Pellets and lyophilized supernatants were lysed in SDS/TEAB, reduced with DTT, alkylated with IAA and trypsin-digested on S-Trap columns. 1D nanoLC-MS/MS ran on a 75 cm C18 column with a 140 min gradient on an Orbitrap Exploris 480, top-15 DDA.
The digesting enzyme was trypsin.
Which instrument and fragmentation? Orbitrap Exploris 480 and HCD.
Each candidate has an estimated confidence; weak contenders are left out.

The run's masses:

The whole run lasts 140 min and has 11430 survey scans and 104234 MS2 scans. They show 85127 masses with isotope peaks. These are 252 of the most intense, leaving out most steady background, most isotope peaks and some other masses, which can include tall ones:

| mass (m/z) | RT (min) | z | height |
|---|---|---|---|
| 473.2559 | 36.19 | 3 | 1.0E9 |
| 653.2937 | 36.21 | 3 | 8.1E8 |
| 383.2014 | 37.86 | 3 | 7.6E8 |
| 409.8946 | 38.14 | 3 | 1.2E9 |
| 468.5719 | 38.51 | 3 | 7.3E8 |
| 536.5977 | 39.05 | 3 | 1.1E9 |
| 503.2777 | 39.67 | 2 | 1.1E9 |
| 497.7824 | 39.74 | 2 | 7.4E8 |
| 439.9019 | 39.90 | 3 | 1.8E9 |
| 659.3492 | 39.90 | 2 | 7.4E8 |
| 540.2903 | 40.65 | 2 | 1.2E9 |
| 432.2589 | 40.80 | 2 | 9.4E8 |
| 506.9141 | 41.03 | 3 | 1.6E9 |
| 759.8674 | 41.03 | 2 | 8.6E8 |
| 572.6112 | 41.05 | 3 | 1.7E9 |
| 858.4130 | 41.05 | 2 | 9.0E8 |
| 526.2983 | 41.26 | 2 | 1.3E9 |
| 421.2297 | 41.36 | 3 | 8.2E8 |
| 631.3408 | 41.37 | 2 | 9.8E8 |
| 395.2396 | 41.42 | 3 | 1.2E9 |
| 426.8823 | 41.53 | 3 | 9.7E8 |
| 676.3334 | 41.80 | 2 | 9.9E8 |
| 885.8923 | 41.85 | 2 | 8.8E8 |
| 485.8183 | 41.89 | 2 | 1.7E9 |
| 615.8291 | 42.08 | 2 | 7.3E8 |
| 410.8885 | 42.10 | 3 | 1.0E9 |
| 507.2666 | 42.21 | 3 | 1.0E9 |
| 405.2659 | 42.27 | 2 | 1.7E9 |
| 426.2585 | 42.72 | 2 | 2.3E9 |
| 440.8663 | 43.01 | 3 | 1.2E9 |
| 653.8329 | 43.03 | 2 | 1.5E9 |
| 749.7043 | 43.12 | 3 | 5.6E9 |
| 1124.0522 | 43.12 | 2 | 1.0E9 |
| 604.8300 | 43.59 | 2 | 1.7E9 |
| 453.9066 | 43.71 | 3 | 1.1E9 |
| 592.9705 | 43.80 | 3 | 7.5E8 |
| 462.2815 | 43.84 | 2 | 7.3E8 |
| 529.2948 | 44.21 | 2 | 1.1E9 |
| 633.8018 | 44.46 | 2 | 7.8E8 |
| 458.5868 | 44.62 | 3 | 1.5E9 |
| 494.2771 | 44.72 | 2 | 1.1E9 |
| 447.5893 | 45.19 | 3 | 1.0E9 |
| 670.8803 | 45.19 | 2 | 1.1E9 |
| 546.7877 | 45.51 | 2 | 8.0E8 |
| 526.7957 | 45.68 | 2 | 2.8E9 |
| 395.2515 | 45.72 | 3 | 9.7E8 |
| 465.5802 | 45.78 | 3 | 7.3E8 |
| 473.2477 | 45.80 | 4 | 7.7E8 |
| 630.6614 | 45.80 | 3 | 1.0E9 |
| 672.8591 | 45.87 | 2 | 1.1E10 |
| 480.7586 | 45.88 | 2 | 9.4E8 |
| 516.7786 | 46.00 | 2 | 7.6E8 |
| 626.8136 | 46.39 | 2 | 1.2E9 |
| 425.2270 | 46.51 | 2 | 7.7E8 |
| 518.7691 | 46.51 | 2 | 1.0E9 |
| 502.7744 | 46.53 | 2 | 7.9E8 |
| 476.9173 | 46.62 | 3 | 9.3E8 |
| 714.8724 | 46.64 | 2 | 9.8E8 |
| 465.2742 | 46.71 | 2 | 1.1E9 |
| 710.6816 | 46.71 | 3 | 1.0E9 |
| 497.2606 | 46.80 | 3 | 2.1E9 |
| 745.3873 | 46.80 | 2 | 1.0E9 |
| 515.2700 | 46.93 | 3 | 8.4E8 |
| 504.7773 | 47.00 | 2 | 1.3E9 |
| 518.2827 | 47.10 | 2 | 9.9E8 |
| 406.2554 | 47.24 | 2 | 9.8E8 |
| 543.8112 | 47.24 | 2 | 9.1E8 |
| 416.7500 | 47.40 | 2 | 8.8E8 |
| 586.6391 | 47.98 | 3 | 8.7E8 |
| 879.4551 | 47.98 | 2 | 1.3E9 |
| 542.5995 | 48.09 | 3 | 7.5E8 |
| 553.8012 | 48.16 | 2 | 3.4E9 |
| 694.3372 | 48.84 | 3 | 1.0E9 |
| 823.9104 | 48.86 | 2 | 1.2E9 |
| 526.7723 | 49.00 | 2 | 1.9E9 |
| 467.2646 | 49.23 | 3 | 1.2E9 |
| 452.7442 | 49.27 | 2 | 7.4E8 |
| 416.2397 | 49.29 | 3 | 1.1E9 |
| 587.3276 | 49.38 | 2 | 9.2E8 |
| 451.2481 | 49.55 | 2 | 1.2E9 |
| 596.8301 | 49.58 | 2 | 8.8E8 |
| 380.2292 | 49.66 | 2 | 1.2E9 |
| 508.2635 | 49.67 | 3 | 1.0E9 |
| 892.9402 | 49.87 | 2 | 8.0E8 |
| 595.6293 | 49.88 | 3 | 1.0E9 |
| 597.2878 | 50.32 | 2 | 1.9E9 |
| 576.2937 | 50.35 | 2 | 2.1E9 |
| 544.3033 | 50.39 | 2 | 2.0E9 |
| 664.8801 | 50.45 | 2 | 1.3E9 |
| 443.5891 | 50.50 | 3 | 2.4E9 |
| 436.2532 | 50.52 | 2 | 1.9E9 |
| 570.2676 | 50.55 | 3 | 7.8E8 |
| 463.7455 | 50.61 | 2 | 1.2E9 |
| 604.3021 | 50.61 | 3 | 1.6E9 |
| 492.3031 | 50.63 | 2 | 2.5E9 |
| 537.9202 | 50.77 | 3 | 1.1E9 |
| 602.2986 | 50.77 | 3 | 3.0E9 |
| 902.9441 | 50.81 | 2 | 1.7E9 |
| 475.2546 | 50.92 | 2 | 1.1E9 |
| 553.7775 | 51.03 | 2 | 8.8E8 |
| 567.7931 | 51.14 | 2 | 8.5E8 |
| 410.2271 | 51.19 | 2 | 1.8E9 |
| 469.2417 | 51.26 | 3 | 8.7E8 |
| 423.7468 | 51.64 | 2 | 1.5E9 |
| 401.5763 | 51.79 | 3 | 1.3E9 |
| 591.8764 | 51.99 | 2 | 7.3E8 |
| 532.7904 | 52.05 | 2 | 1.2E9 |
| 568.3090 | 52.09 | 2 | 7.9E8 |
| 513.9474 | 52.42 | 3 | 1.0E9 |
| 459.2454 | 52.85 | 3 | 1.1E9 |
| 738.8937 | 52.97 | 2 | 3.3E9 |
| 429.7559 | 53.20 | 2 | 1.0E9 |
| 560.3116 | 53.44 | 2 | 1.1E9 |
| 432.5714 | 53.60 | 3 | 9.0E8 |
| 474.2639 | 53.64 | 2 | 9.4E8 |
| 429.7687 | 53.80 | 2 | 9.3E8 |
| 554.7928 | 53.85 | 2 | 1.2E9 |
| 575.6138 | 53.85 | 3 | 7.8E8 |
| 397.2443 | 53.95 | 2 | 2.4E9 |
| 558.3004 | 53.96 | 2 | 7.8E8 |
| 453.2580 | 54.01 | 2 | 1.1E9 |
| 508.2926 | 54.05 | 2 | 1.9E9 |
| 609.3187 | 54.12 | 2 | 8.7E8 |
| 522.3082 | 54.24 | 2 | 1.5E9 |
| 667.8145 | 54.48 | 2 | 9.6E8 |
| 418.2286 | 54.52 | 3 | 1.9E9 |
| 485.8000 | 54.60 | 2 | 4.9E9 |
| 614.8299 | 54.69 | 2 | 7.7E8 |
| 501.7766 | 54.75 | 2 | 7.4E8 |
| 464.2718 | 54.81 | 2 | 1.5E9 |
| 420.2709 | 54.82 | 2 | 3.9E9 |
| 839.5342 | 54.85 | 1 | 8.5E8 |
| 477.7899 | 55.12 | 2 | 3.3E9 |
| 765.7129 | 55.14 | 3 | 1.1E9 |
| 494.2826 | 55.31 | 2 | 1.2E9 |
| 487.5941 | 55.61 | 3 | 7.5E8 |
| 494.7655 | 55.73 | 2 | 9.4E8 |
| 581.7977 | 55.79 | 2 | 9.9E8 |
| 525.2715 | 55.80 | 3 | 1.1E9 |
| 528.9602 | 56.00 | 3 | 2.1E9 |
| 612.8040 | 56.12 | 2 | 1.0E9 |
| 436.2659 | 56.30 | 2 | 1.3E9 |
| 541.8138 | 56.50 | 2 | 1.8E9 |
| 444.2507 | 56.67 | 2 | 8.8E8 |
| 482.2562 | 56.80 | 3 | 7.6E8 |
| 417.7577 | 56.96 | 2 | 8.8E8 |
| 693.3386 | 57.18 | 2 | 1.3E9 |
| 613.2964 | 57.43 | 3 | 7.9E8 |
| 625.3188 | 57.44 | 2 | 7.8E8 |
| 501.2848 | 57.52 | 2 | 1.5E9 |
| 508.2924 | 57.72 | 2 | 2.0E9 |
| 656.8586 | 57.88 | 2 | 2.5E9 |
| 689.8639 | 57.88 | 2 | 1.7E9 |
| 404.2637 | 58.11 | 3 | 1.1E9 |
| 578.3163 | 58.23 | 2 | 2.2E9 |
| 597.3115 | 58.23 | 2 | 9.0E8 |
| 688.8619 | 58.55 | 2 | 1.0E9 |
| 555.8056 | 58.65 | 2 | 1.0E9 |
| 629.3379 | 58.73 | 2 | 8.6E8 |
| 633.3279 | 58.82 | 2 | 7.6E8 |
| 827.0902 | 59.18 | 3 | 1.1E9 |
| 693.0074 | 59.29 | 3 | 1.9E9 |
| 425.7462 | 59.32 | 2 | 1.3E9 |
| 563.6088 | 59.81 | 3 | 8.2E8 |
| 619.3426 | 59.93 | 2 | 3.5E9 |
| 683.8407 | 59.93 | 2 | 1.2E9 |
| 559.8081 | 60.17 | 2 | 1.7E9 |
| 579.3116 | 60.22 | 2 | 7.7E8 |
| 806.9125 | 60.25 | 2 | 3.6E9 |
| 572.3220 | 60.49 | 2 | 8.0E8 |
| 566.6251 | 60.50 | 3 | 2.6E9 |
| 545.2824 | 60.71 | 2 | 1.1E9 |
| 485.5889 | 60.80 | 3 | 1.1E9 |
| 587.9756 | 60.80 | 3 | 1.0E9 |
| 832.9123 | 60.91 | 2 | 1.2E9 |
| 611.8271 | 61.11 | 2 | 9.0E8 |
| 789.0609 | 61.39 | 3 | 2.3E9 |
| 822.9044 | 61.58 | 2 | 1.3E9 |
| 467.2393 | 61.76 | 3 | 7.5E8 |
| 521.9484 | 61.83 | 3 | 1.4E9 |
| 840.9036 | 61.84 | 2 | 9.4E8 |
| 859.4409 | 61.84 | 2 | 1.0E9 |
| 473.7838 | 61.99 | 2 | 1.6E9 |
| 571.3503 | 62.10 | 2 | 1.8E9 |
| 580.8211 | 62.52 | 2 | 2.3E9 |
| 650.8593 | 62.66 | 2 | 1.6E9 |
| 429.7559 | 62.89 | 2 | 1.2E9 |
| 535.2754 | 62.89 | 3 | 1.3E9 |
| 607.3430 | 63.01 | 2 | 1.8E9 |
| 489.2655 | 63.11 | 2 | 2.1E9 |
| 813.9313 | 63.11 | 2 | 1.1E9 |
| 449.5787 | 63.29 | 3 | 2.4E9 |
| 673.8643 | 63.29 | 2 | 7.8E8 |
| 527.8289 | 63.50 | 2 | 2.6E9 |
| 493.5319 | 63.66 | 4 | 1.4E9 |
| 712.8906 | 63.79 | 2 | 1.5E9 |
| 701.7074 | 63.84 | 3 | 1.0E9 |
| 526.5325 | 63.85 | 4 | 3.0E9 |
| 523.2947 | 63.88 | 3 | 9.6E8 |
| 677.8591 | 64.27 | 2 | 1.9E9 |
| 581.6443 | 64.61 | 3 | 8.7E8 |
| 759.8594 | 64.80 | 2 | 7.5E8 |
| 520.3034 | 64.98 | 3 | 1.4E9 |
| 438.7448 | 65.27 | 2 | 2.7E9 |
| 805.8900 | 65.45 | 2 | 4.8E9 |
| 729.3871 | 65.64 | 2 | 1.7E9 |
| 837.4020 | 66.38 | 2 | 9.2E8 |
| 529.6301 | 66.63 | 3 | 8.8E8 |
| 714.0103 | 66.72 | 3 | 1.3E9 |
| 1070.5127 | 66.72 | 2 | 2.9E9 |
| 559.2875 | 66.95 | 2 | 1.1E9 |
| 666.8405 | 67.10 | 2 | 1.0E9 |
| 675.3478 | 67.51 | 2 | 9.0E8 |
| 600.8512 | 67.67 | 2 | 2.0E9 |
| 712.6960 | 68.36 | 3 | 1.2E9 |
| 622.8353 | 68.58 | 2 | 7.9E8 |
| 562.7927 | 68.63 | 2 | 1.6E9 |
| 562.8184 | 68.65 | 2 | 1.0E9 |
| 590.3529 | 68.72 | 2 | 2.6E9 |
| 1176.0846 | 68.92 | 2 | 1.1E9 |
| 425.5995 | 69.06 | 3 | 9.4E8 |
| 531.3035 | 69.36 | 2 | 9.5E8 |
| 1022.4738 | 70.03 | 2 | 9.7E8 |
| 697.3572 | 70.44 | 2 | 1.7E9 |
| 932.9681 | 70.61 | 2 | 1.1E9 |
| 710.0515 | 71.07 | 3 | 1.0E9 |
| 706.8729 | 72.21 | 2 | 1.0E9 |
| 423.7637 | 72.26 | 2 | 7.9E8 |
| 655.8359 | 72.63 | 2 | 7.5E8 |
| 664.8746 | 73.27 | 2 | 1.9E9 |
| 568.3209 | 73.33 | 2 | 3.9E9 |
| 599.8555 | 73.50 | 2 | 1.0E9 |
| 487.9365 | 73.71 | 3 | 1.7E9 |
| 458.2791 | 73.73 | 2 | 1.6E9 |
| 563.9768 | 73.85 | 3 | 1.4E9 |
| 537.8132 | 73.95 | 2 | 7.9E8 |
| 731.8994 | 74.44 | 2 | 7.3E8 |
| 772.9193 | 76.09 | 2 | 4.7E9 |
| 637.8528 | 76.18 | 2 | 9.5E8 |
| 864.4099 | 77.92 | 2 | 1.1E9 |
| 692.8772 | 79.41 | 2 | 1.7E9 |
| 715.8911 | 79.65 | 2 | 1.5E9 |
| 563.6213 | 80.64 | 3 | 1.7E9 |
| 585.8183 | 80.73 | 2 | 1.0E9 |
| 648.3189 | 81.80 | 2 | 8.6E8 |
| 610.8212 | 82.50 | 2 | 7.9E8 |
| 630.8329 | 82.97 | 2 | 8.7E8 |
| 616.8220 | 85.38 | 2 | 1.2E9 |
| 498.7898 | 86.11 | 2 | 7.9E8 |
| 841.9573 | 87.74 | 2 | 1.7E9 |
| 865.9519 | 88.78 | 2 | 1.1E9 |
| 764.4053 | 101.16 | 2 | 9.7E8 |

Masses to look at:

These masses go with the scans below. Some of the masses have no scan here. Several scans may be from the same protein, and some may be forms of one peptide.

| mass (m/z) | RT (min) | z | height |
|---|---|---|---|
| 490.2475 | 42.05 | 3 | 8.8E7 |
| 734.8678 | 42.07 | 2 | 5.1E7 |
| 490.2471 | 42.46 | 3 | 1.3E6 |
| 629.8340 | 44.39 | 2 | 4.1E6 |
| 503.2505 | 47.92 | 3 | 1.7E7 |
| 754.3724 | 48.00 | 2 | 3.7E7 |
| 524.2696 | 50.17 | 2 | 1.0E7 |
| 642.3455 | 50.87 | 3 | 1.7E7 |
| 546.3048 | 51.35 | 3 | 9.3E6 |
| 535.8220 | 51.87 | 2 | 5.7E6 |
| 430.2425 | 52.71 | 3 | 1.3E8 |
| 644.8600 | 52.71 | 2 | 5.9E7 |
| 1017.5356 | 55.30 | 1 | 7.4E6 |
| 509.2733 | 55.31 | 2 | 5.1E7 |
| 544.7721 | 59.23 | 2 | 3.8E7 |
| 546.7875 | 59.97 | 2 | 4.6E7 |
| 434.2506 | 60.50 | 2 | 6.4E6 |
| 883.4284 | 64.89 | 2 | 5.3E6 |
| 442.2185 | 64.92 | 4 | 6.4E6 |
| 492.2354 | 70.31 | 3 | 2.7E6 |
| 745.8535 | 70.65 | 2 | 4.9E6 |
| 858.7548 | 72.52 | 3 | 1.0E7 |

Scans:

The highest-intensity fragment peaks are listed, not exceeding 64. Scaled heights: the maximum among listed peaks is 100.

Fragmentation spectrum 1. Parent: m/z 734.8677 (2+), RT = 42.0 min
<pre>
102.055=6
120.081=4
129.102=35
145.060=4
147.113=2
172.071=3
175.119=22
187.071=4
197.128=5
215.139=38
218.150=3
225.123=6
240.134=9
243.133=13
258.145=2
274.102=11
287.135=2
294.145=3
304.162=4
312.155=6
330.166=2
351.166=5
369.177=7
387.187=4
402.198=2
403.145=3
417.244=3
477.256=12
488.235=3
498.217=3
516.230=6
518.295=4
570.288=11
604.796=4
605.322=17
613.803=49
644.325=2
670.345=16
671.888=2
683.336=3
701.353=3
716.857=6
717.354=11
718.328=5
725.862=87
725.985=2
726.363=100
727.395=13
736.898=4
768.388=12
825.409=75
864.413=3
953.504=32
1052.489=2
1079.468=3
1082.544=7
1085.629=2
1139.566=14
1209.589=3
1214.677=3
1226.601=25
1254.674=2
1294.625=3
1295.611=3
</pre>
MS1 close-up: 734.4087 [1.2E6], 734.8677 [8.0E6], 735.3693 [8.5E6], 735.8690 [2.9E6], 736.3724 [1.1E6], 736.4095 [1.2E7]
Interpretation: ELSGEKGYSTLER
Conf.: 0.99
Annotation:
ion	m/z
a1	102.055
int(SG)	145.060
y1	175.119
int(GE)	187.071
a2	215.139
b2-18	225.123
int(EK-18)	240.134
b2	243.133
int(EK)	258.145
int(SGE)	274.102
y2-17	287.135
y2	304.162
b3-18	312.155
b3	330.166
b4-18	369.177
b4	387.187
int(SGEK)	402.198
y3	417.244
y8^2+	477.256
a5	488.235
b5-18	498.217
b5	516.230
y4	518.295
y10^2+	570.288
y11-18^2+	604.796
y5	605.322
y11^2+	613.803
b6	644.325
y12^2+	670.345
b7-18	683.336
b7	701.353
prec-18^2+	725.862
prec-18^2+ isotope	726.363
y6	768.388
y7	825.409
b8	864.413
y8	953.504
b10	1052.489
y9	1082.544
y10	1139.566
y11	1226.601
b12	1294.625

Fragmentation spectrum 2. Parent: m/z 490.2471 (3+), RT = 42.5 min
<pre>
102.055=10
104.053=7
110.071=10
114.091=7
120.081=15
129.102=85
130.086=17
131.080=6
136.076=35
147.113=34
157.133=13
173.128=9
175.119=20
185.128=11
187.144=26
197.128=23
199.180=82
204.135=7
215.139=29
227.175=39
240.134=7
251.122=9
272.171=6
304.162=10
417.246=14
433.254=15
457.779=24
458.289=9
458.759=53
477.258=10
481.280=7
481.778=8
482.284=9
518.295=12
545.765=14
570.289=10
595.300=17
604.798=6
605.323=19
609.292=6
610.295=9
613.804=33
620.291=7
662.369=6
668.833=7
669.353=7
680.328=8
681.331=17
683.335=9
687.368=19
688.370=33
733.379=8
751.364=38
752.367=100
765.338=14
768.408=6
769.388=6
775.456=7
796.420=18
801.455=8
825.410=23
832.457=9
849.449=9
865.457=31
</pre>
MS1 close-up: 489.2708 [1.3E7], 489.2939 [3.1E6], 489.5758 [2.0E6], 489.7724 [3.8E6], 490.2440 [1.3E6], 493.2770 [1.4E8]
Same neutral mass as scan 1, in a different charge state and at about the same time. Recurring here: that scan's y2, y3, y4, y5, y7, y8^2+, y10^2+ and y11^2+.
Interpretation: ELSGEKGYSTLER
Conf.: 0.99
Annotation:
ion	m/z
a1	102.055
immonium Y	136.076
y1	175.119
a2	215.139
y2	304.162
y3	417.246
y8^2+	477.258
y4	518.295
y10^2+	570.289
y11-18^2+	604.798
y5	605.323
y11^2+	613.804
b7-18	683.335
y6-17	751.364
y7	825.410

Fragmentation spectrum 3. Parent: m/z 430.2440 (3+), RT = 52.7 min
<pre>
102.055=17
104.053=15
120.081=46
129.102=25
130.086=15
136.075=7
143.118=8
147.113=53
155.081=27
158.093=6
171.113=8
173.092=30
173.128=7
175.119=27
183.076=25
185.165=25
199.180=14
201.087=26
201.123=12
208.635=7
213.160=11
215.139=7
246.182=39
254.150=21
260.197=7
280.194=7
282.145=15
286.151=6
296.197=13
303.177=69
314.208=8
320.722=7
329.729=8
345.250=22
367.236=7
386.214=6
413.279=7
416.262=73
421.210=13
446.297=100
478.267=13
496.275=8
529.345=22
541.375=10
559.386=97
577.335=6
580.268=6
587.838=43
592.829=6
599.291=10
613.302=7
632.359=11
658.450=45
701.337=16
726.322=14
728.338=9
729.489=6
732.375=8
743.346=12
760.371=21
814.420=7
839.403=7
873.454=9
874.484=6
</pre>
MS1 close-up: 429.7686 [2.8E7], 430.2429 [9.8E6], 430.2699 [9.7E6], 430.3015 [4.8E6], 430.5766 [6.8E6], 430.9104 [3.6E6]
Interpretation: NGSRPTFLLGAR
Conf.: 0.99
Annotation:
ion	m/z
immonium F	120.081
y1-17	158.093
y1	175.119
y4^2+	208.635
y3-17	286.151
y3	303.177
y4	416.262
y5	529.345
y11^2+	587.838
b6	613.302
a7	732.375
b7-17	743.346
b7	760.371
b8	873.454

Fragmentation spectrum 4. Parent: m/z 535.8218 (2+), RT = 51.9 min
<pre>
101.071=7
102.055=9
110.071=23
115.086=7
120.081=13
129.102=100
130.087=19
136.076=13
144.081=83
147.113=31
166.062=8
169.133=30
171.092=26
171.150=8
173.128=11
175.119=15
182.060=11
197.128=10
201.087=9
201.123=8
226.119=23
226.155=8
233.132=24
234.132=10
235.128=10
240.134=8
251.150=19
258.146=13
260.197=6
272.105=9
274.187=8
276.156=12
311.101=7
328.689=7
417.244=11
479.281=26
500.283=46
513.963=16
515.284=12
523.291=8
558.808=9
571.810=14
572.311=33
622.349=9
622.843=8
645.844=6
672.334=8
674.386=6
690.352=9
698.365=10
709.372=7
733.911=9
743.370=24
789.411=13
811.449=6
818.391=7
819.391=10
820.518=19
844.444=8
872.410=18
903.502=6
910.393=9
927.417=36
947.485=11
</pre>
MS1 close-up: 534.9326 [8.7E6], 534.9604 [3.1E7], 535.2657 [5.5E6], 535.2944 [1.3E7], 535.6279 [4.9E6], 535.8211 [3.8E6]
Interpretation: LHANYVLLK
Conf.: 0.75
Alternatives: other, probability 0.25
Annotation:
ion	m/z
immonium H	110.071
y1-18	129.102
y1-17	130.087
immonium Y	136.076
y1	147.113
b2	251.150
y2	260.197
y8^2+	479.281
b6	698.365
b7	811.449

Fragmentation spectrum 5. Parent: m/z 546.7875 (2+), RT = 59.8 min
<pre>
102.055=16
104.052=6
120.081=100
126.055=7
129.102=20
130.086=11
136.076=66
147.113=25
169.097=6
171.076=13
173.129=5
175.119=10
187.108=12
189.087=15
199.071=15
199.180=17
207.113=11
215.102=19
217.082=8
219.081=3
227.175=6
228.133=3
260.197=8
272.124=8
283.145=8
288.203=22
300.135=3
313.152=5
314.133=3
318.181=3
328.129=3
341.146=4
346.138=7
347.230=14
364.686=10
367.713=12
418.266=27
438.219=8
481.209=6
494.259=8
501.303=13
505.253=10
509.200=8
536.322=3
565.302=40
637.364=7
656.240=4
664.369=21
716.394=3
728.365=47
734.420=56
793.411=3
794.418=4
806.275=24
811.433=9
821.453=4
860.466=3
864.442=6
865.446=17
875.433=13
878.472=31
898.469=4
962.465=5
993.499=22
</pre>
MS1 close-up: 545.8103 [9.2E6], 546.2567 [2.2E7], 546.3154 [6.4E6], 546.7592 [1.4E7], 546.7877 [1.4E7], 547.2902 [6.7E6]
Interpretation: VDGSPTTFLR
Conf.: 0.99
Annotation:
ion	m/z
immonium F	120.081
y1	175.119
a2	187.108
b2	215.102
b3	272.124
y2	288.203
b4-18	341.146
y6^2+	367.713
y4	536.322
y5	637.364
y6	734.420
y7	821.453
y8-18	860.466
y8	878.472
y9	993.499
Further peaks fit a co-eluting peptide: ESFYM(+15.99)ASLK/2 at m/z 546.26, with y1 147.113, b2 217.082, y2 260.197, y3 347.230, y4 418.266, y5 565.302, y6 728.365, y7 875.433, y8 962.465

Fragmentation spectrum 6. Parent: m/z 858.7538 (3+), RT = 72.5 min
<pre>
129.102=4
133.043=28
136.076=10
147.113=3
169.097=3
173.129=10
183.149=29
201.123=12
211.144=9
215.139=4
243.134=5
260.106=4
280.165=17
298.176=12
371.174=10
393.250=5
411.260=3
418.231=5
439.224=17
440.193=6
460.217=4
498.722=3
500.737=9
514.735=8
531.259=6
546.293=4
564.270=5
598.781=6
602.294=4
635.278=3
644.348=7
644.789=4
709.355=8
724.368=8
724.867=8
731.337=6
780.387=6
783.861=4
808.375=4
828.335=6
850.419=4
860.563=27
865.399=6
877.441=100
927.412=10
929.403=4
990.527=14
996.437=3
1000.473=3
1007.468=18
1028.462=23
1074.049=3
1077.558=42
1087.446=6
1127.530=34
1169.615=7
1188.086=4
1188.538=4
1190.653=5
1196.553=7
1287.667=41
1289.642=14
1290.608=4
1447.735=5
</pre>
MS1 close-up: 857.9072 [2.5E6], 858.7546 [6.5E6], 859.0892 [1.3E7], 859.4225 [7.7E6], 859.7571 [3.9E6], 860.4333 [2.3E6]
Interpretation: VTPMHGGQGYVC(+57.02)PISLPAYQAAEK
Conf.: 0.99
Annotation:
ion	m/z
y1-18	129.102
immonium C(cam)	133.043
immonium Y	136.076
y1	147.113
int(PA)	169.097
a2	173.129
int(PI-28)	183.149
b2	201.123
int(PI)	211.144
int(VC(+57.02))	260.106
b3-18	280.165
b3	298.176
int(C(+57.02)PI)	371.174
int(PISL)	411.260
y4	418.231
y8^2+	439.224
int(PAYQ)	460.217
b10^2+	514.735
int(PAYQA)	531.259
y5	546.293
b11^2+	564.270
int(PAYQAA)	602.294
b12-18^2+	635.278
y12^2+	644.348
y6	709.355
y13^2+	724.368
y13^2+ isotope	724.867
y7	780.387
b15-18^2+	783.861
b8	808.375
b9	865.399
y8	877.441
y9	990.527
a10	1000.473
b10	1028.462
y10	1077.558
b11	1127.530
y11	1190.653
y13	1447.735

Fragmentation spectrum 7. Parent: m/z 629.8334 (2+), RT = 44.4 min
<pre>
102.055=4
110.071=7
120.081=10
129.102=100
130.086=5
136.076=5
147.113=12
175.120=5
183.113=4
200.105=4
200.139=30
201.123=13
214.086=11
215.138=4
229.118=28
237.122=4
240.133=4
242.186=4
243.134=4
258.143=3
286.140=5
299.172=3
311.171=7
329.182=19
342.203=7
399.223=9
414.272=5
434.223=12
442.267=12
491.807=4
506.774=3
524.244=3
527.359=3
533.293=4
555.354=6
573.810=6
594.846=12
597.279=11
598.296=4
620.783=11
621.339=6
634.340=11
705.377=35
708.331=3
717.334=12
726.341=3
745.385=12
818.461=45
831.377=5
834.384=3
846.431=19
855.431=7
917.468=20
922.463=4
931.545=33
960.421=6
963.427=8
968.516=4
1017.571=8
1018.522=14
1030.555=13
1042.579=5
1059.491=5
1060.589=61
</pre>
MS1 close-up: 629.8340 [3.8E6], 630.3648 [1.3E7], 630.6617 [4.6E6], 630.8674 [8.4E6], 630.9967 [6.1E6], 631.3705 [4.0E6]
Interpretation: VELATGAQQDVK
Conf.: 0.90
Annotation:
ion	m/z
immonium E	102.055
y1-18	129.102
y1-17	130.086
y1	147.113
a2	201.123
b2	229.118
b3	342.203
y10-18^2+	506.774
y7	745.385
y8	846.431
y9	917.468
y10	1030.555
Further peaks fit a co-eluting peptide: AKEIIATVSAEK/2 at m/z 630.36, with b2 200.139, b3 329.182, y4 434.223, b4 442.267, y5 533.293, b5 555.354, y6 634.340, y7 705.377, y8 818.461, y9 931.545, y10 1060.589

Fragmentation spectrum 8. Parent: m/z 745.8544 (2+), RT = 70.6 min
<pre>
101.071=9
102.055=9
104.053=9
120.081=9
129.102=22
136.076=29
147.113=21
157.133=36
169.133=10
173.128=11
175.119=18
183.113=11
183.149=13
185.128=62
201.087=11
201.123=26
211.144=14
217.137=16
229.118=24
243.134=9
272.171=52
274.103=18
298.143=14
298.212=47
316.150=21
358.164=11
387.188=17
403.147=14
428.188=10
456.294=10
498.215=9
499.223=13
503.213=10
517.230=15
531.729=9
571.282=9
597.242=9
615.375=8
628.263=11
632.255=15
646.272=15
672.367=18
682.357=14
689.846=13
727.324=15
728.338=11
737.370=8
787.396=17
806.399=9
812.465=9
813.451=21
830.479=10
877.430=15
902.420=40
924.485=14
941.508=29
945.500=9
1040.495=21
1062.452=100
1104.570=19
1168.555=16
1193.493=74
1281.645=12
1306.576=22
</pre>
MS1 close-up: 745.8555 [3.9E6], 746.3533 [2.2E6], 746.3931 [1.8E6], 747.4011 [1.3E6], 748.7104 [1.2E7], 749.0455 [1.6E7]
Interpretation: ALLMC(+57.02)DDSEAIPR
Conf.: 0.99
Annotation:
ion	m/z
immonium E	102.055
immonium M	104.053
a2	157.133
y1	175.119
int(IP-28)	183.149
b2	185.128
int(EA)	201.087
int(IP)	211.144
y2	272.171
b3	298.212
int(DSEA)	403.147
y4	456.294
y9^2+	531.729
y6	672.367
y7	787.396
y8	902.420
y9	1062.452
y10	1193.493
y11	1306.576

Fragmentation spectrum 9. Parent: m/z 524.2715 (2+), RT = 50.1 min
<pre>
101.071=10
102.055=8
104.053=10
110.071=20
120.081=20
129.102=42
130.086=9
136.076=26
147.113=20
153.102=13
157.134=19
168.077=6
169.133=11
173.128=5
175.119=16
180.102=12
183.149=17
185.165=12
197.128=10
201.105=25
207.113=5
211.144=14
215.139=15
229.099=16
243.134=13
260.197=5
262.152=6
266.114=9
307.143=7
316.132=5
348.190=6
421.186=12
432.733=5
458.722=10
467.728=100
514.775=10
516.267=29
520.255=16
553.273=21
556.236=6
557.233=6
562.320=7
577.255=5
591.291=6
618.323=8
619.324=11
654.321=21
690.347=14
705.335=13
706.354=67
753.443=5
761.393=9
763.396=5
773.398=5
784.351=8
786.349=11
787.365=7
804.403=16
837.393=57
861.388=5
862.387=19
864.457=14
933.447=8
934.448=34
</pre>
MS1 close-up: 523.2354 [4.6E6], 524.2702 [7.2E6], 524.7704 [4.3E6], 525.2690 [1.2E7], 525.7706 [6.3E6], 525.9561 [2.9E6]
Interpretation: IPMSVVNC(+57.02)K
Conf.: 0.99
Annotation:
ion	m/z
immonium M	104.053
y1-18	129.102
y1-17	130.086
y1	147.113
a2	183.149
b2	211.144
y2	307.143
int(PMS)	316.132
y3	421.186
y8-18^2+	458.722
y8^2+	467.728
y4	520.255
y5	619.324
y6	706.354
y7	837.393
y8	934.448

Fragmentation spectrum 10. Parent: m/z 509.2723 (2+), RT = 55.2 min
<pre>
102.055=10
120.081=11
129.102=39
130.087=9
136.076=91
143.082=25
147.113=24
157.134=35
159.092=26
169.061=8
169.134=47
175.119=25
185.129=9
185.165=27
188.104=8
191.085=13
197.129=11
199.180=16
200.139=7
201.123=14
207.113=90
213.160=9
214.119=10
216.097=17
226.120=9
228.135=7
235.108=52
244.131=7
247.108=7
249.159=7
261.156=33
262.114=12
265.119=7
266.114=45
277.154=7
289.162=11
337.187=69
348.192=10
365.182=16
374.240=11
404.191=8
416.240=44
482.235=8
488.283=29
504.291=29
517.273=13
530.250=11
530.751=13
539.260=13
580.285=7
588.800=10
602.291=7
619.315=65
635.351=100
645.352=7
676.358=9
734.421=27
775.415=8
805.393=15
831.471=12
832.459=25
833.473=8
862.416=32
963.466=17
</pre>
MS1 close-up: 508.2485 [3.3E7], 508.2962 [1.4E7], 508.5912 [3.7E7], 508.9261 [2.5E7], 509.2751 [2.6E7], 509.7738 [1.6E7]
Interpretation: EGPVFNINK
Conf.: 0.99
Annotation:
ion	m/z
a1	102.055
immonium F	120.081
y1-18	129.102
y1-17	130.087
y1	147.113
b2-18	169.061
y2-17	244.131
y2	261.156
b3-18	266.114
b4-18	365.182
y3	374.240
y7^2+	416.240
y4	488.283
y5	635.351
y6	734.421
y7	831.471

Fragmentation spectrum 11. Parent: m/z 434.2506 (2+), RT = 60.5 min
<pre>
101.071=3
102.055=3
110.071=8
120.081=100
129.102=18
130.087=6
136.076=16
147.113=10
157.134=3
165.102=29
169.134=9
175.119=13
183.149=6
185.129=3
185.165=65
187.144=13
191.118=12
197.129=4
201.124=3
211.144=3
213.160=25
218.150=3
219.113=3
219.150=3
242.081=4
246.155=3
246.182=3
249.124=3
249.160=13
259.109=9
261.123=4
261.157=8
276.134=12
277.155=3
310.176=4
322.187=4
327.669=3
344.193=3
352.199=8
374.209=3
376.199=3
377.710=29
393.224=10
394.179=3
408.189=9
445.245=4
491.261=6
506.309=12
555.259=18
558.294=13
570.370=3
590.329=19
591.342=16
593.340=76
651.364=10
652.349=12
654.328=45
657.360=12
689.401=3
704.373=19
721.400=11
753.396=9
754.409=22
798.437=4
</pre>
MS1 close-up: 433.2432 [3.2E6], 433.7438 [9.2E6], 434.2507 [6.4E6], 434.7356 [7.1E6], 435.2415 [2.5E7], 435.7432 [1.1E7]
Interpretation: LPVTFYK
Conf.: 0.80
Alternatives: other, probability 0.20
Annotation:
ion	m/z
immonium F	120.081
y1-18	129.102
y1-17	130.087
immonium Y	136.076
y1	147.113
a2	183.149
b2	211.144
y2	310.176
y6^2+	377.710
int(PVTF)	445.245
y4	558.294
y5	657.360
y6	754.409
Further peaks fit a co-eluting peptide: FQSIFAR/2 at m/z 434.74, with y1 175.119, y2 246.155, b2 276.134, y3 393.224, y4 506.309, y5 593.340, y6 721.400

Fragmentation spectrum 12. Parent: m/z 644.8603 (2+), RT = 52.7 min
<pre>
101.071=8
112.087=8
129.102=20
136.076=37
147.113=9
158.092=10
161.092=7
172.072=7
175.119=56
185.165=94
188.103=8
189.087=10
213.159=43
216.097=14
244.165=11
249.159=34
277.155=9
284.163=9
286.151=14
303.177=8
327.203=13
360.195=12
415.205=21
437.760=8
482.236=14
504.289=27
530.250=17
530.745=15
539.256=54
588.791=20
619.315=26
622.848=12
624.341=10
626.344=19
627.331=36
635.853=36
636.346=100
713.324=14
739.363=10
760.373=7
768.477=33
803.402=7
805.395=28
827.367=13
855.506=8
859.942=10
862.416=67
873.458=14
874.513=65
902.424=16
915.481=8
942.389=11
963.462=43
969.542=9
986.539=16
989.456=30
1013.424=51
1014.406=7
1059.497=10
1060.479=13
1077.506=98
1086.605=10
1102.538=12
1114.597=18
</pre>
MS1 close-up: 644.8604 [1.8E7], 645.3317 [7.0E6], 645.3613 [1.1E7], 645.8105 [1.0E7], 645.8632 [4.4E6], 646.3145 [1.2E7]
The same neutral mass as scan 3, in a different charge state and at about the same time. Shared peaks include that scan's b7, b8, y1 and y3.
Interpretation: NGSRPTFLLGAR
Conf.: 0.99
Annotation:
ion	m/z
immonium R-17	112.087
y1-17	158.092
b2	172.072
y1	175.119
y3-17	286.151
y3	303.177
b4	415.205
y8^2+	437.760
prec-18^2+	635.853
prec-17^2+	636.346
b7	760.373
b8	873.458
y8	874.513
b9	986.539
a11	1086.605
b11	1114.597
Further peaks fit a co-eluting peptide: STLSYDYVNTK/2 at m/z 645.81, with y1 147.113, b2 189.087, y6 739.363, y7 902.424, y8 989.456, y9 1102.538

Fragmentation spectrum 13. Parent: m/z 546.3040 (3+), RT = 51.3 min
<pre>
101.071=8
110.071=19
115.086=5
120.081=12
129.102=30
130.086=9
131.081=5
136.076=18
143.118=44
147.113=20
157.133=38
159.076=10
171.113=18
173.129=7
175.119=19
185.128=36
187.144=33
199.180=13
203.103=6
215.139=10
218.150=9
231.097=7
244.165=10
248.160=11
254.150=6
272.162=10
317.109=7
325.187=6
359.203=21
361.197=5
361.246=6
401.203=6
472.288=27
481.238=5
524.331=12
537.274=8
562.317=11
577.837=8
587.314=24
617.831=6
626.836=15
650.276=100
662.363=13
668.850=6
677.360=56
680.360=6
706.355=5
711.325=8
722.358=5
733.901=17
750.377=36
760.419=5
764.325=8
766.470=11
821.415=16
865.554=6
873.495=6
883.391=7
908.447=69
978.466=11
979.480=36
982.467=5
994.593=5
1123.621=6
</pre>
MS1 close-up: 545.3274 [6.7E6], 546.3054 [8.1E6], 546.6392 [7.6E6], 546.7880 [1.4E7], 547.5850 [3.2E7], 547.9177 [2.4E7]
Interpretation: GLITEEEVNKHVLR
Conf.: 0.99
Annotation:
ion	m/z
immonium H	110.071
a2	143.118
b2	171.113
y1	175.119
y4	524.331
y9^2+	562.317
y10-18^2+	617.831
y10^2+	626.836
y11-17^2+	668.850
y11^2+	677.360
y12^2+	733.901
y6	766.470
y9	1123.621
Further peaks fit a co-eluting peptide: IASAYDIPSR/2 at m/z 546.79, with b2 185.128, b3 272.162, y3 359.203, y4 472.288, y5 587.314, y6 750.377, y7 821.415, y8 908.447, y9 979.480

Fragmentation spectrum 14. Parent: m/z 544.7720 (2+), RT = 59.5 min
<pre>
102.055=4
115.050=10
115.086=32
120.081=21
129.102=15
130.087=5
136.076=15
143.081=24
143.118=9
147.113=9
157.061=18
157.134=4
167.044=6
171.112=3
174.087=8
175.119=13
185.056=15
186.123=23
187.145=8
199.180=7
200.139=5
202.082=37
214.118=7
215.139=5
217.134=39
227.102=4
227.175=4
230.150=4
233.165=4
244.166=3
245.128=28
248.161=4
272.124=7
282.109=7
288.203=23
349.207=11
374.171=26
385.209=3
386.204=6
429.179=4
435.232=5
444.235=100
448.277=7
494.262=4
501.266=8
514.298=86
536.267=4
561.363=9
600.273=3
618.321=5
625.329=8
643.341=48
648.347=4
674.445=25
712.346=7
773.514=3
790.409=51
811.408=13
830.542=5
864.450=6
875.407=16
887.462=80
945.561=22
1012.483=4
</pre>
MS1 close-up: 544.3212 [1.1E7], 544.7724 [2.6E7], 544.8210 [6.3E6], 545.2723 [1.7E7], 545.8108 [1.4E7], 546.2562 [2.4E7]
Interpretation: SNPFEPEIR
Conf.: 0.99
Annotation:
ion	m/z
immonium E	102.055
immonium F	120.081
a2	174.087
y1	175.119
b2-17	185.056
b2	202.082
int(PF-28)	217.134
int(EP)	227.102
int(PF)	245.128
b3-17	282.109
y2	288.203
int(PFE)	374.171
b4-17	429.179
y7-18^2+	435.232
y7^2+	444.235
y4	514.298
y5-18	625.329
y5	643.341
y6	790.409
y7	887.462

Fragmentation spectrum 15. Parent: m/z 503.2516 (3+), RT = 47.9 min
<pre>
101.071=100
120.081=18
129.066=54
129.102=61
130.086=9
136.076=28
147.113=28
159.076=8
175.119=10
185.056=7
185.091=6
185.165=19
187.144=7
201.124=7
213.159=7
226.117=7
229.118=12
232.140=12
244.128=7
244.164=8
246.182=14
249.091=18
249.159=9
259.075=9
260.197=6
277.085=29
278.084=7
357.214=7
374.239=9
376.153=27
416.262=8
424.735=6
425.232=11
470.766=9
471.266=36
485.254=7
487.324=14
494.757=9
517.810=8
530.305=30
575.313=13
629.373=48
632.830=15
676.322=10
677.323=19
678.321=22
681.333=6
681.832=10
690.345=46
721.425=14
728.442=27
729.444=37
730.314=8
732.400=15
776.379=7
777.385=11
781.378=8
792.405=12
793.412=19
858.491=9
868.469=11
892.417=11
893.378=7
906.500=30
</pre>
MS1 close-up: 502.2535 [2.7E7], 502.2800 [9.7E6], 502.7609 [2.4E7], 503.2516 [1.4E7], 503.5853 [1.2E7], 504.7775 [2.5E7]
Interpretation: GADDDKGQSFIQVK
Conf.: 0.99
Annotation:
ion	m/z
a2	101.071
immonium F	120.081
b2	129.066
y1-18	129.102
y1-17	130.086
y1	147.113
y4^2+	244.164
y2	246.182
y3-17	357.214
y3	374.239
y4	487.324
y9^2+	517.810
y10^2+	575.313
y11^2+	632.830
y12-17^2+	681.832
y12^2+	690.345
y6	721.425
y8	906.500
Further peaks fit a co-eluting peptide: M(+15.99)EVVNALGR/2 at m/z 502.76, with y1 175.119, y2 232.140, b2 277.085, b3 376.153, y4 416.262, y5 530.305, y6 629.373, y7 728.442

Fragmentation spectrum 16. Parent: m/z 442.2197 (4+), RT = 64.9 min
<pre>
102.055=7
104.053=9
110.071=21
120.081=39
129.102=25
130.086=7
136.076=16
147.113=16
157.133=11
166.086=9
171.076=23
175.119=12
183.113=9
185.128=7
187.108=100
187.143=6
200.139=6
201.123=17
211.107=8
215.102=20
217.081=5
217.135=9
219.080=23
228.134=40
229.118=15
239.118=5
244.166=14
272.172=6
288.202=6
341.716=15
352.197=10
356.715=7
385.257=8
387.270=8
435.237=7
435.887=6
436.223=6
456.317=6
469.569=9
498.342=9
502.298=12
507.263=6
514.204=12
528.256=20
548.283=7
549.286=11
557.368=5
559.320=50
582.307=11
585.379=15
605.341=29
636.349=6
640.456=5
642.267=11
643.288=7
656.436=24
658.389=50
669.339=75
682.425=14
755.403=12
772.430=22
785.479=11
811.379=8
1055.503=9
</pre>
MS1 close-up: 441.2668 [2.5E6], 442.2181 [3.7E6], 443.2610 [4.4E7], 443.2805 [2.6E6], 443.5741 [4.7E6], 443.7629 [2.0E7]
Interpretation: DMITHIPFDEEKYK
Conf.: 0.90
Annotation:
ion	m/z
immonium E	102.055
immonium M	104.053
immonium H	110.071
immonium F	120.081
y1-18	129.102
y1-17	130.086
immonium Y	136.076
y1	147.113
a2	219.080
y10^3+	435.887
y10^3+ isotope	436.223
y11^3+	469.569
y12^3+	507.263
y8^2+	528.256
y6	811.379
y8	1055.503

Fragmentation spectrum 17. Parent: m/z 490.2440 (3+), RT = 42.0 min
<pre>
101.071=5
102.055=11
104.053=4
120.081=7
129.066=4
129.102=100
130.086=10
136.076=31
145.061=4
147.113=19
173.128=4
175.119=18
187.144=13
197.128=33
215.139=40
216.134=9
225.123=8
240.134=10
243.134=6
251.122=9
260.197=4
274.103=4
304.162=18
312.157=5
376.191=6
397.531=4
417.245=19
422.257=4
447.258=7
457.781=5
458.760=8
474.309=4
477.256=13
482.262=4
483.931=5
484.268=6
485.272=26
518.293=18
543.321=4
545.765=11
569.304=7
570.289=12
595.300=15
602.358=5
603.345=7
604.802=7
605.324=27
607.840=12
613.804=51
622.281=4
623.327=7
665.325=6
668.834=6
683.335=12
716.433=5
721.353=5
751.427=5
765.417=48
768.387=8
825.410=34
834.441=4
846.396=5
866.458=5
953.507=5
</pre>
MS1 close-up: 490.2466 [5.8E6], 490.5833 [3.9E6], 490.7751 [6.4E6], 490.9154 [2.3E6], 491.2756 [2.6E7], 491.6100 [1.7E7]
The same precursor as scan 2 and at about the same time. Shared peaks include that scan's y2, y3, y4, y5, y7, y8^2+, y10^2+ and y11^2+.
Interpretation: ELSGEKGYSTLER
Conf.: 0.90
Annotation:
ion	m/z
a1	102.055
immonium Y	136.076
int(SG)	145.061
y1	175.119
a2	215.139
b2-18	225.123
b2	243.134
int(SGE)	274.103
y2	304.162
b3-18	312.157
y3	417.245
y8^2+	477.256
y4	518.293
y10^2+	570.289
y11-18^2+	604.802
y5	605.324
y11^2+	613.804
b7-18	683.335
y6	768.387
y7	825.410
b8-18	846.396
y8	953.507

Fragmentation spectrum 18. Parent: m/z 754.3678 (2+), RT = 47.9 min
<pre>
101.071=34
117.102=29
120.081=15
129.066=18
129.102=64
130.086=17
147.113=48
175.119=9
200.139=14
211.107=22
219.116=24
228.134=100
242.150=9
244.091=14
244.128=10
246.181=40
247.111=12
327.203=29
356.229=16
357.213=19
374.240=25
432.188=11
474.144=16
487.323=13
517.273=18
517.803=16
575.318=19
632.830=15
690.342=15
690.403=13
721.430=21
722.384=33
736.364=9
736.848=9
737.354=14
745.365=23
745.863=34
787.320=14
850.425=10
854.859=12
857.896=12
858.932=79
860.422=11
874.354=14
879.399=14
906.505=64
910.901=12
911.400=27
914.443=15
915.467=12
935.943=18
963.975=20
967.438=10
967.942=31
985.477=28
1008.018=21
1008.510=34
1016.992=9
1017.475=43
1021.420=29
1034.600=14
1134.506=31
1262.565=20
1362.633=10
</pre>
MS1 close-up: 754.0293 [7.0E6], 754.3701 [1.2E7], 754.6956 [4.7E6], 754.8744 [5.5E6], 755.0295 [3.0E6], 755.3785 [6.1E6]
Same neutral mass as scan 15, at another charge and at about the same time. Recurring here: that scan's y3, y4, y6, y8, y9^2+, y10^2+, y11^2+ and y12^2+.
Interpretation: GADDDKGQSFIQVK
Conf.: 0.90
Annotation:
ion	m/z
a2	101.071
immonium F	120.081
b2	129.066
y1-18	129.102
y1-17	130.086
y1	147.113
int(QV-28)	200.139
int(QV)	228.134
int(IQ)	242.150
b3	244.091
int(DK)	244.128
y2	246.181
y3-18	356.229
y3-17	357.213
y3	374.240
b5	474.144
y4	487.323
y9^2+	517.803
y10^2+	575.318
y11^2+	632.830
y12^2+	690.342
y6	721.430
prec-18^2+	745.365
prec-17^2+	745.863
b8	787.320
b9	874.354
y8	906.505
b10	1021.420
y9	1034.600
b11	1134.506
b12	1262.565

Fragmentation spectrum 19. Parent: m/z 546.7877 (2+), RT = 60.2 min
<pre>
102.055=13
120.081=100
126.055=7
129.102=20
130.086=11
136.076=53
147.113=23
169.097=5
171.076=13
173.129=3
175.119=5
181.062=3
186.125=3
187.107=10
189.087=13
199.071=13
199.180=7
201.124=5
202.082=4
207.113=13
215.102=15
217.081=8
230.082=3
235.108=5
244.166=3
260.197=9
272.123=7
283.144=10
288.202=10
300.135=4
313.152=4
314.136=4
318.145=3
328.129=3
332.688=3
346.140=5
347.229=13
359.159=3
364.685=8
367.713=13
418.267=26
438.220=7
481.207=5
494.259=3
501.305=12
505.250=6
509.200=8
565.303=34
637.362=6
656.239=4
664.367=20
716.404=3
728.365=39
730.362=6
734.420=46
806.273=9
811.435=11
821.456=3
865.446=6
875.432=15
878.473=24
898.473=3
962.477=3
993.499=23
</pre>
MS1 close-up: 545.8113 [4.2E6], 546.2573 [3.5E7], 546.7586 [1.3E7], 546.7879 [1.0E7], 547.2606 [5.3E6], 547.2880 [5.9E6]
Same precursor as scan 5 and at about the same time. Shared peaks include that scan's y1, y2, y5, y6, y6^2+, y7, y8 and y9.
Interpretation: VDGSPTTFLR
Conf.: 0.99
Annotation:
ion	m/z
immonium F	120.081
y1	175.119
a2	187.107
b2	215.102
b3	272.123
y2	288.202
b4	359.159
y6^2+	367.713
y5	637.362
y6-18	716.404
y6	734.420
y7	821.456
y8	878.473
y9	993.499
Further peaks fit a co-eluting peptide: ESFYM(+15.99)ASLK/2 at m/z 546.26, with y1 147.113, b2 217.081, y2 260.197, y3 347.229, y4 418.267, y5 565.303, y6 728.365, y7 875.432

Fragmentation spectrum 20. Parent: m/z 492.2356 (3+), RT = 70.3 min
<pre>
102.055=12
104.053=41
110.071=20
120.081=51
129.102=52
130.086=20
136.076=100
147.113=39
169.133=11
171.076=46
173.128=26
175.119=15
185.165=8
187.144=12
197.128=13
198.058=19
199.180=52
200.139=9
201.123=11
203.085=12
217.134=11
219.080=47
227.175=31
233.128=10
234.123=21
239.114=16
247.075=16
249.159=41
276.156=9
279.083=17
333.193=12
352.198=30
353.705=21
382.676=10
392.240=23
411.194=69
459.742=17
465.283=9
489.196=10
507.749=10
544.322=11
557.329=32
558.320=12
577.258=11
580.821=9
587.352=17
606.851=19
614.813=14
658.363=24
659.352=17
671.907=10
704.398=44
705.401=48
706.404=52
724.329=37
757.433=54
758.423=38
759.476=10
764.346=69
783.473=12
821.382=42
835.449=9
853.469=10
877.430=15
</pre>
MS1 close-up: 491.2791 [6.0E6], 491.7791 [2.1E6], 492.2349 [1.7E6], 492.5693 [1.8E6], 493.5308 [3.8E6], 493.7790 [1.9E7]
Compared with scan 16, this peptide measures about 291.16 Da lighter. The peaks in common include that scan's y1. Shifted by that mass, divided by the ion's charge: that scan's y8 to 764.346 (y6 here), y8^2+ to 382.676 (y6^2+ here).
Interpretation: DMITHIPFDEEK
Conf.: 0.99
Annotation:
ion	m/z
immonium E	102.055
immonium M	104.053
immonium H	110.071
immonium F	120.081
y1-18	129.102
y1-17	130.086
y1	147.113
a2	219.080
b2	247.075
y2	276.156
int(ITH)	352.198
y6^2+	382.676
int(ITHI)	465.283
int(PFDE)	489.196
y8^2+	507.749
y10^2+	614.813
y6	764.346
y7	877.430

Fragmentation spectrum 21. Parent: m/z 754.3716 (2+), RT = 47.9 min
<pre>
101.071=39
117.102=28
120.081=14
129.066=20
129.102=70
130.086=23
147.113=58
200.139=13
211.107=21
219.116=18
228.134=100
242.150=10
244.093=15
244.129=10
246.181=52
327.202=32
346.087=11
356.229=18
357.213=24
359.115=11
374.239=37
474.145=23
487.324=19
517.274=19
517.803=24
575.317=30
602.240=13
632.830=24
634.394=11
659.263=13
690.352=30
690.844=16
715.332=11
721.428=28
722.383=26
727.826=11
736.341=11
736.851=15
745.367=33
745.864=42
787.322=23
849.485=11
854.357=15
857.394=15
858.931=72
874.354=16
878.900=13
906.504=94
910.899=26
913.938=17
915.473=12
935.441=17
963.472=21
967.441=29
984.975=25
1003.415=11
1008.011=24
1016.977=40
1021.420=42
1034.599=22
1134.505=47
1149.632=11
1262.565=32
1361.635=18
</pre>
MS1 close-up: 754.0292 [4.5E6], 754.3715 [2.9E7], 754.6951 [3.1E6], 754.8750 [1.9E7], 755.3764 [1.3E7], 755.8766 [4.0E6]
Same neutral mass as scan 15, in a different charge state and at about the same time. Shared peaks include that scan's y2, y3, y4, y6, y8, y9^2+, y10^2+ and y11^2+.
Interpretation: GADDDKGQSFIQVK
Conf.: 0.99
Annotation:
ion	m/z
a2	101.071
immonium F	120.081
b2	129.066
y1-18	129.102
y1-17	130.086
y1	147.113
int(QV-28)	200.139
int(QV)	228.134
int(IQ)	242.150
b3	244.093
int(DK)	244.129
y2	246.181
int(DDD)	346.087
y3-18	356.229
y3-17	357.213
y3	374.239
b5	474.145
y4	487.324
y9^2+	517.803
y10^2+	575.317
b6	602.240
y11^2+	632.830
y5	634.394
b7	659.263
y6	721.428
prec-18^2+	745.367
prec-17^2+	745.864
b8	787.322
y7	849.485
b9	874.354
y8	906.504
b10-18	1003.415
b10	1021.420
y9	1034.599
b11	1134.505
y10	1149.632
b12	1262.565
b13	1361.635

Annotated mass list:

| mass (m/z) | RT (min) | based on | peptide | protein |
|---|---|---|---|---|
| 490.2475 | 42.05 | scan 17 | ELSGEKGYSTLER | Dipeptidase (A0A3E4KZG7) |
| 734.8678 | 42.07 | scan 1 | ELSGEKGYSTLER | Dipeptidase (A0A3E4KZG7) |
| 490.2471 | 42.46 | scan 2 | ELSGEKGYSTLER | Dipeptidase (A0A3E4KZG7) |
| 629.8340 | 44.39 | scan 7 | VELATGAQQDVK | Xylan 1,4-beta-xylosidase (A0A6N2WQQ6) |
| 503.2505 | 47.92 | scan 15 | GADDDKGQSFIQVK | Dipeptidase (A0A3E4KZG7) |
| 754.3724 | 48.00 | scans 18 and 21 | GADDDKGQSFIQVK | Dipeptidase (A0A3E4KZG7) |
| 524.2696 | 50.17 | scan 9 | IPMSVVNC(+57.02)K | Xylan 1,4-beta-xylosidase (A0A6N2WQQ6) |
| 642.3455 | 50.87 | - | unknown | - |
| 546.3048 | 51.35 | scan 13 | GLITEEEVNKHVLR | Xylan 1,4-beta-xylosidase (A0A6N2WQQ6) |
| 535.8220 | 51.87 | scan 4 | LHANYVLLK (uncertain) | pyrK, if the peptide is right |
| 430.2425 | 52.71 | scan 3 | NGSRPTFLLGAR | pyrK |
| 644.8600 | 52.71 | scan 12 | NGSRPTFLLGAR | pyrK |
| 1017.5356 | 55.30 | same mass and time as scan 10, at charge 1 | EGPVFNINK | pyrK |
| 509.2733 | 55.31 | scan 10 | EGPVFNINK | pyrK |
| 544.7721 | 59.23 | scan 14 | SNPFEPEIR | Dipeptidase (A0A3E4KZG7) |
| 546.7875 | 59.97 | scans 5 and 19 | VDGSPTTFLR | pyrK |
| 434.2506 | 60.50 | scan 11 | LPVTFYK (uncertain) | Xylan 1,4-beta-xylosidase (A0A6N2WQQ6), if the peptide is right |
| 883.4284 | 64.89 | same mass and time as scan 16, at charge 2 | DMITHIPFDEEKYK | Dipeptidase (A0A3E4KZG7) |
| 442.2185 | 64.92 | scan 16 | DMITHIPFDEEKYK | Dipeptidase (A0A3E4KZG7) |
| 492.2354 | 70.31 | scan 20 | DMITHIPFDEEK | Dipeptidase (A0A3E4KZG7) |
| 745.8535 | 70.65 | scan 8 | ALLMC(+57.02)DDSEAIPR | Xylan 1,4-beta-xylosidase (A0A6N2WQQ6) |
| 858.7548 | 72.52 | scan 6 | VTPMHGGQGYVC(+57.02)PISLPAYQAAEK | Dipeptidase (A0A3E4KZG7) |

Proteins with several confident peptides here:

- Scans 1, 2, 6, 14, 15, 16, 17, 18, 20 and 21: 6 peptides of Dipeptidase (DWX27_18885, A0A3E4KZG7, Bacteroides intestinalis). These scans cover residues 100-108, 116-129, 259-272, 279-291 and 357-380 of its 451 residues.
- Scans 3, 5, 10, 12 and 19: 3 peptides of Dihydroorotate dehydrogenase B (NAD(+)), electron transfer subunit (pyrK, A0A415MZR9, Bacteroides intestinalis). These scans cover residues 44-53, 133-144 and 245-253 of its 258 residues. Scan 4 may belong here too.
- Scans 7, 8, 9 and 13: 4 peptides of Xylan 1,4-beta-xylosidase (xyl3A_4, A0A6N2WQQ6, Bacteroides intestinalis). These scans cover residues 47-59, 316-329, 351-359 and 805-816 of its 862 residues. Scan 11 may belong here too.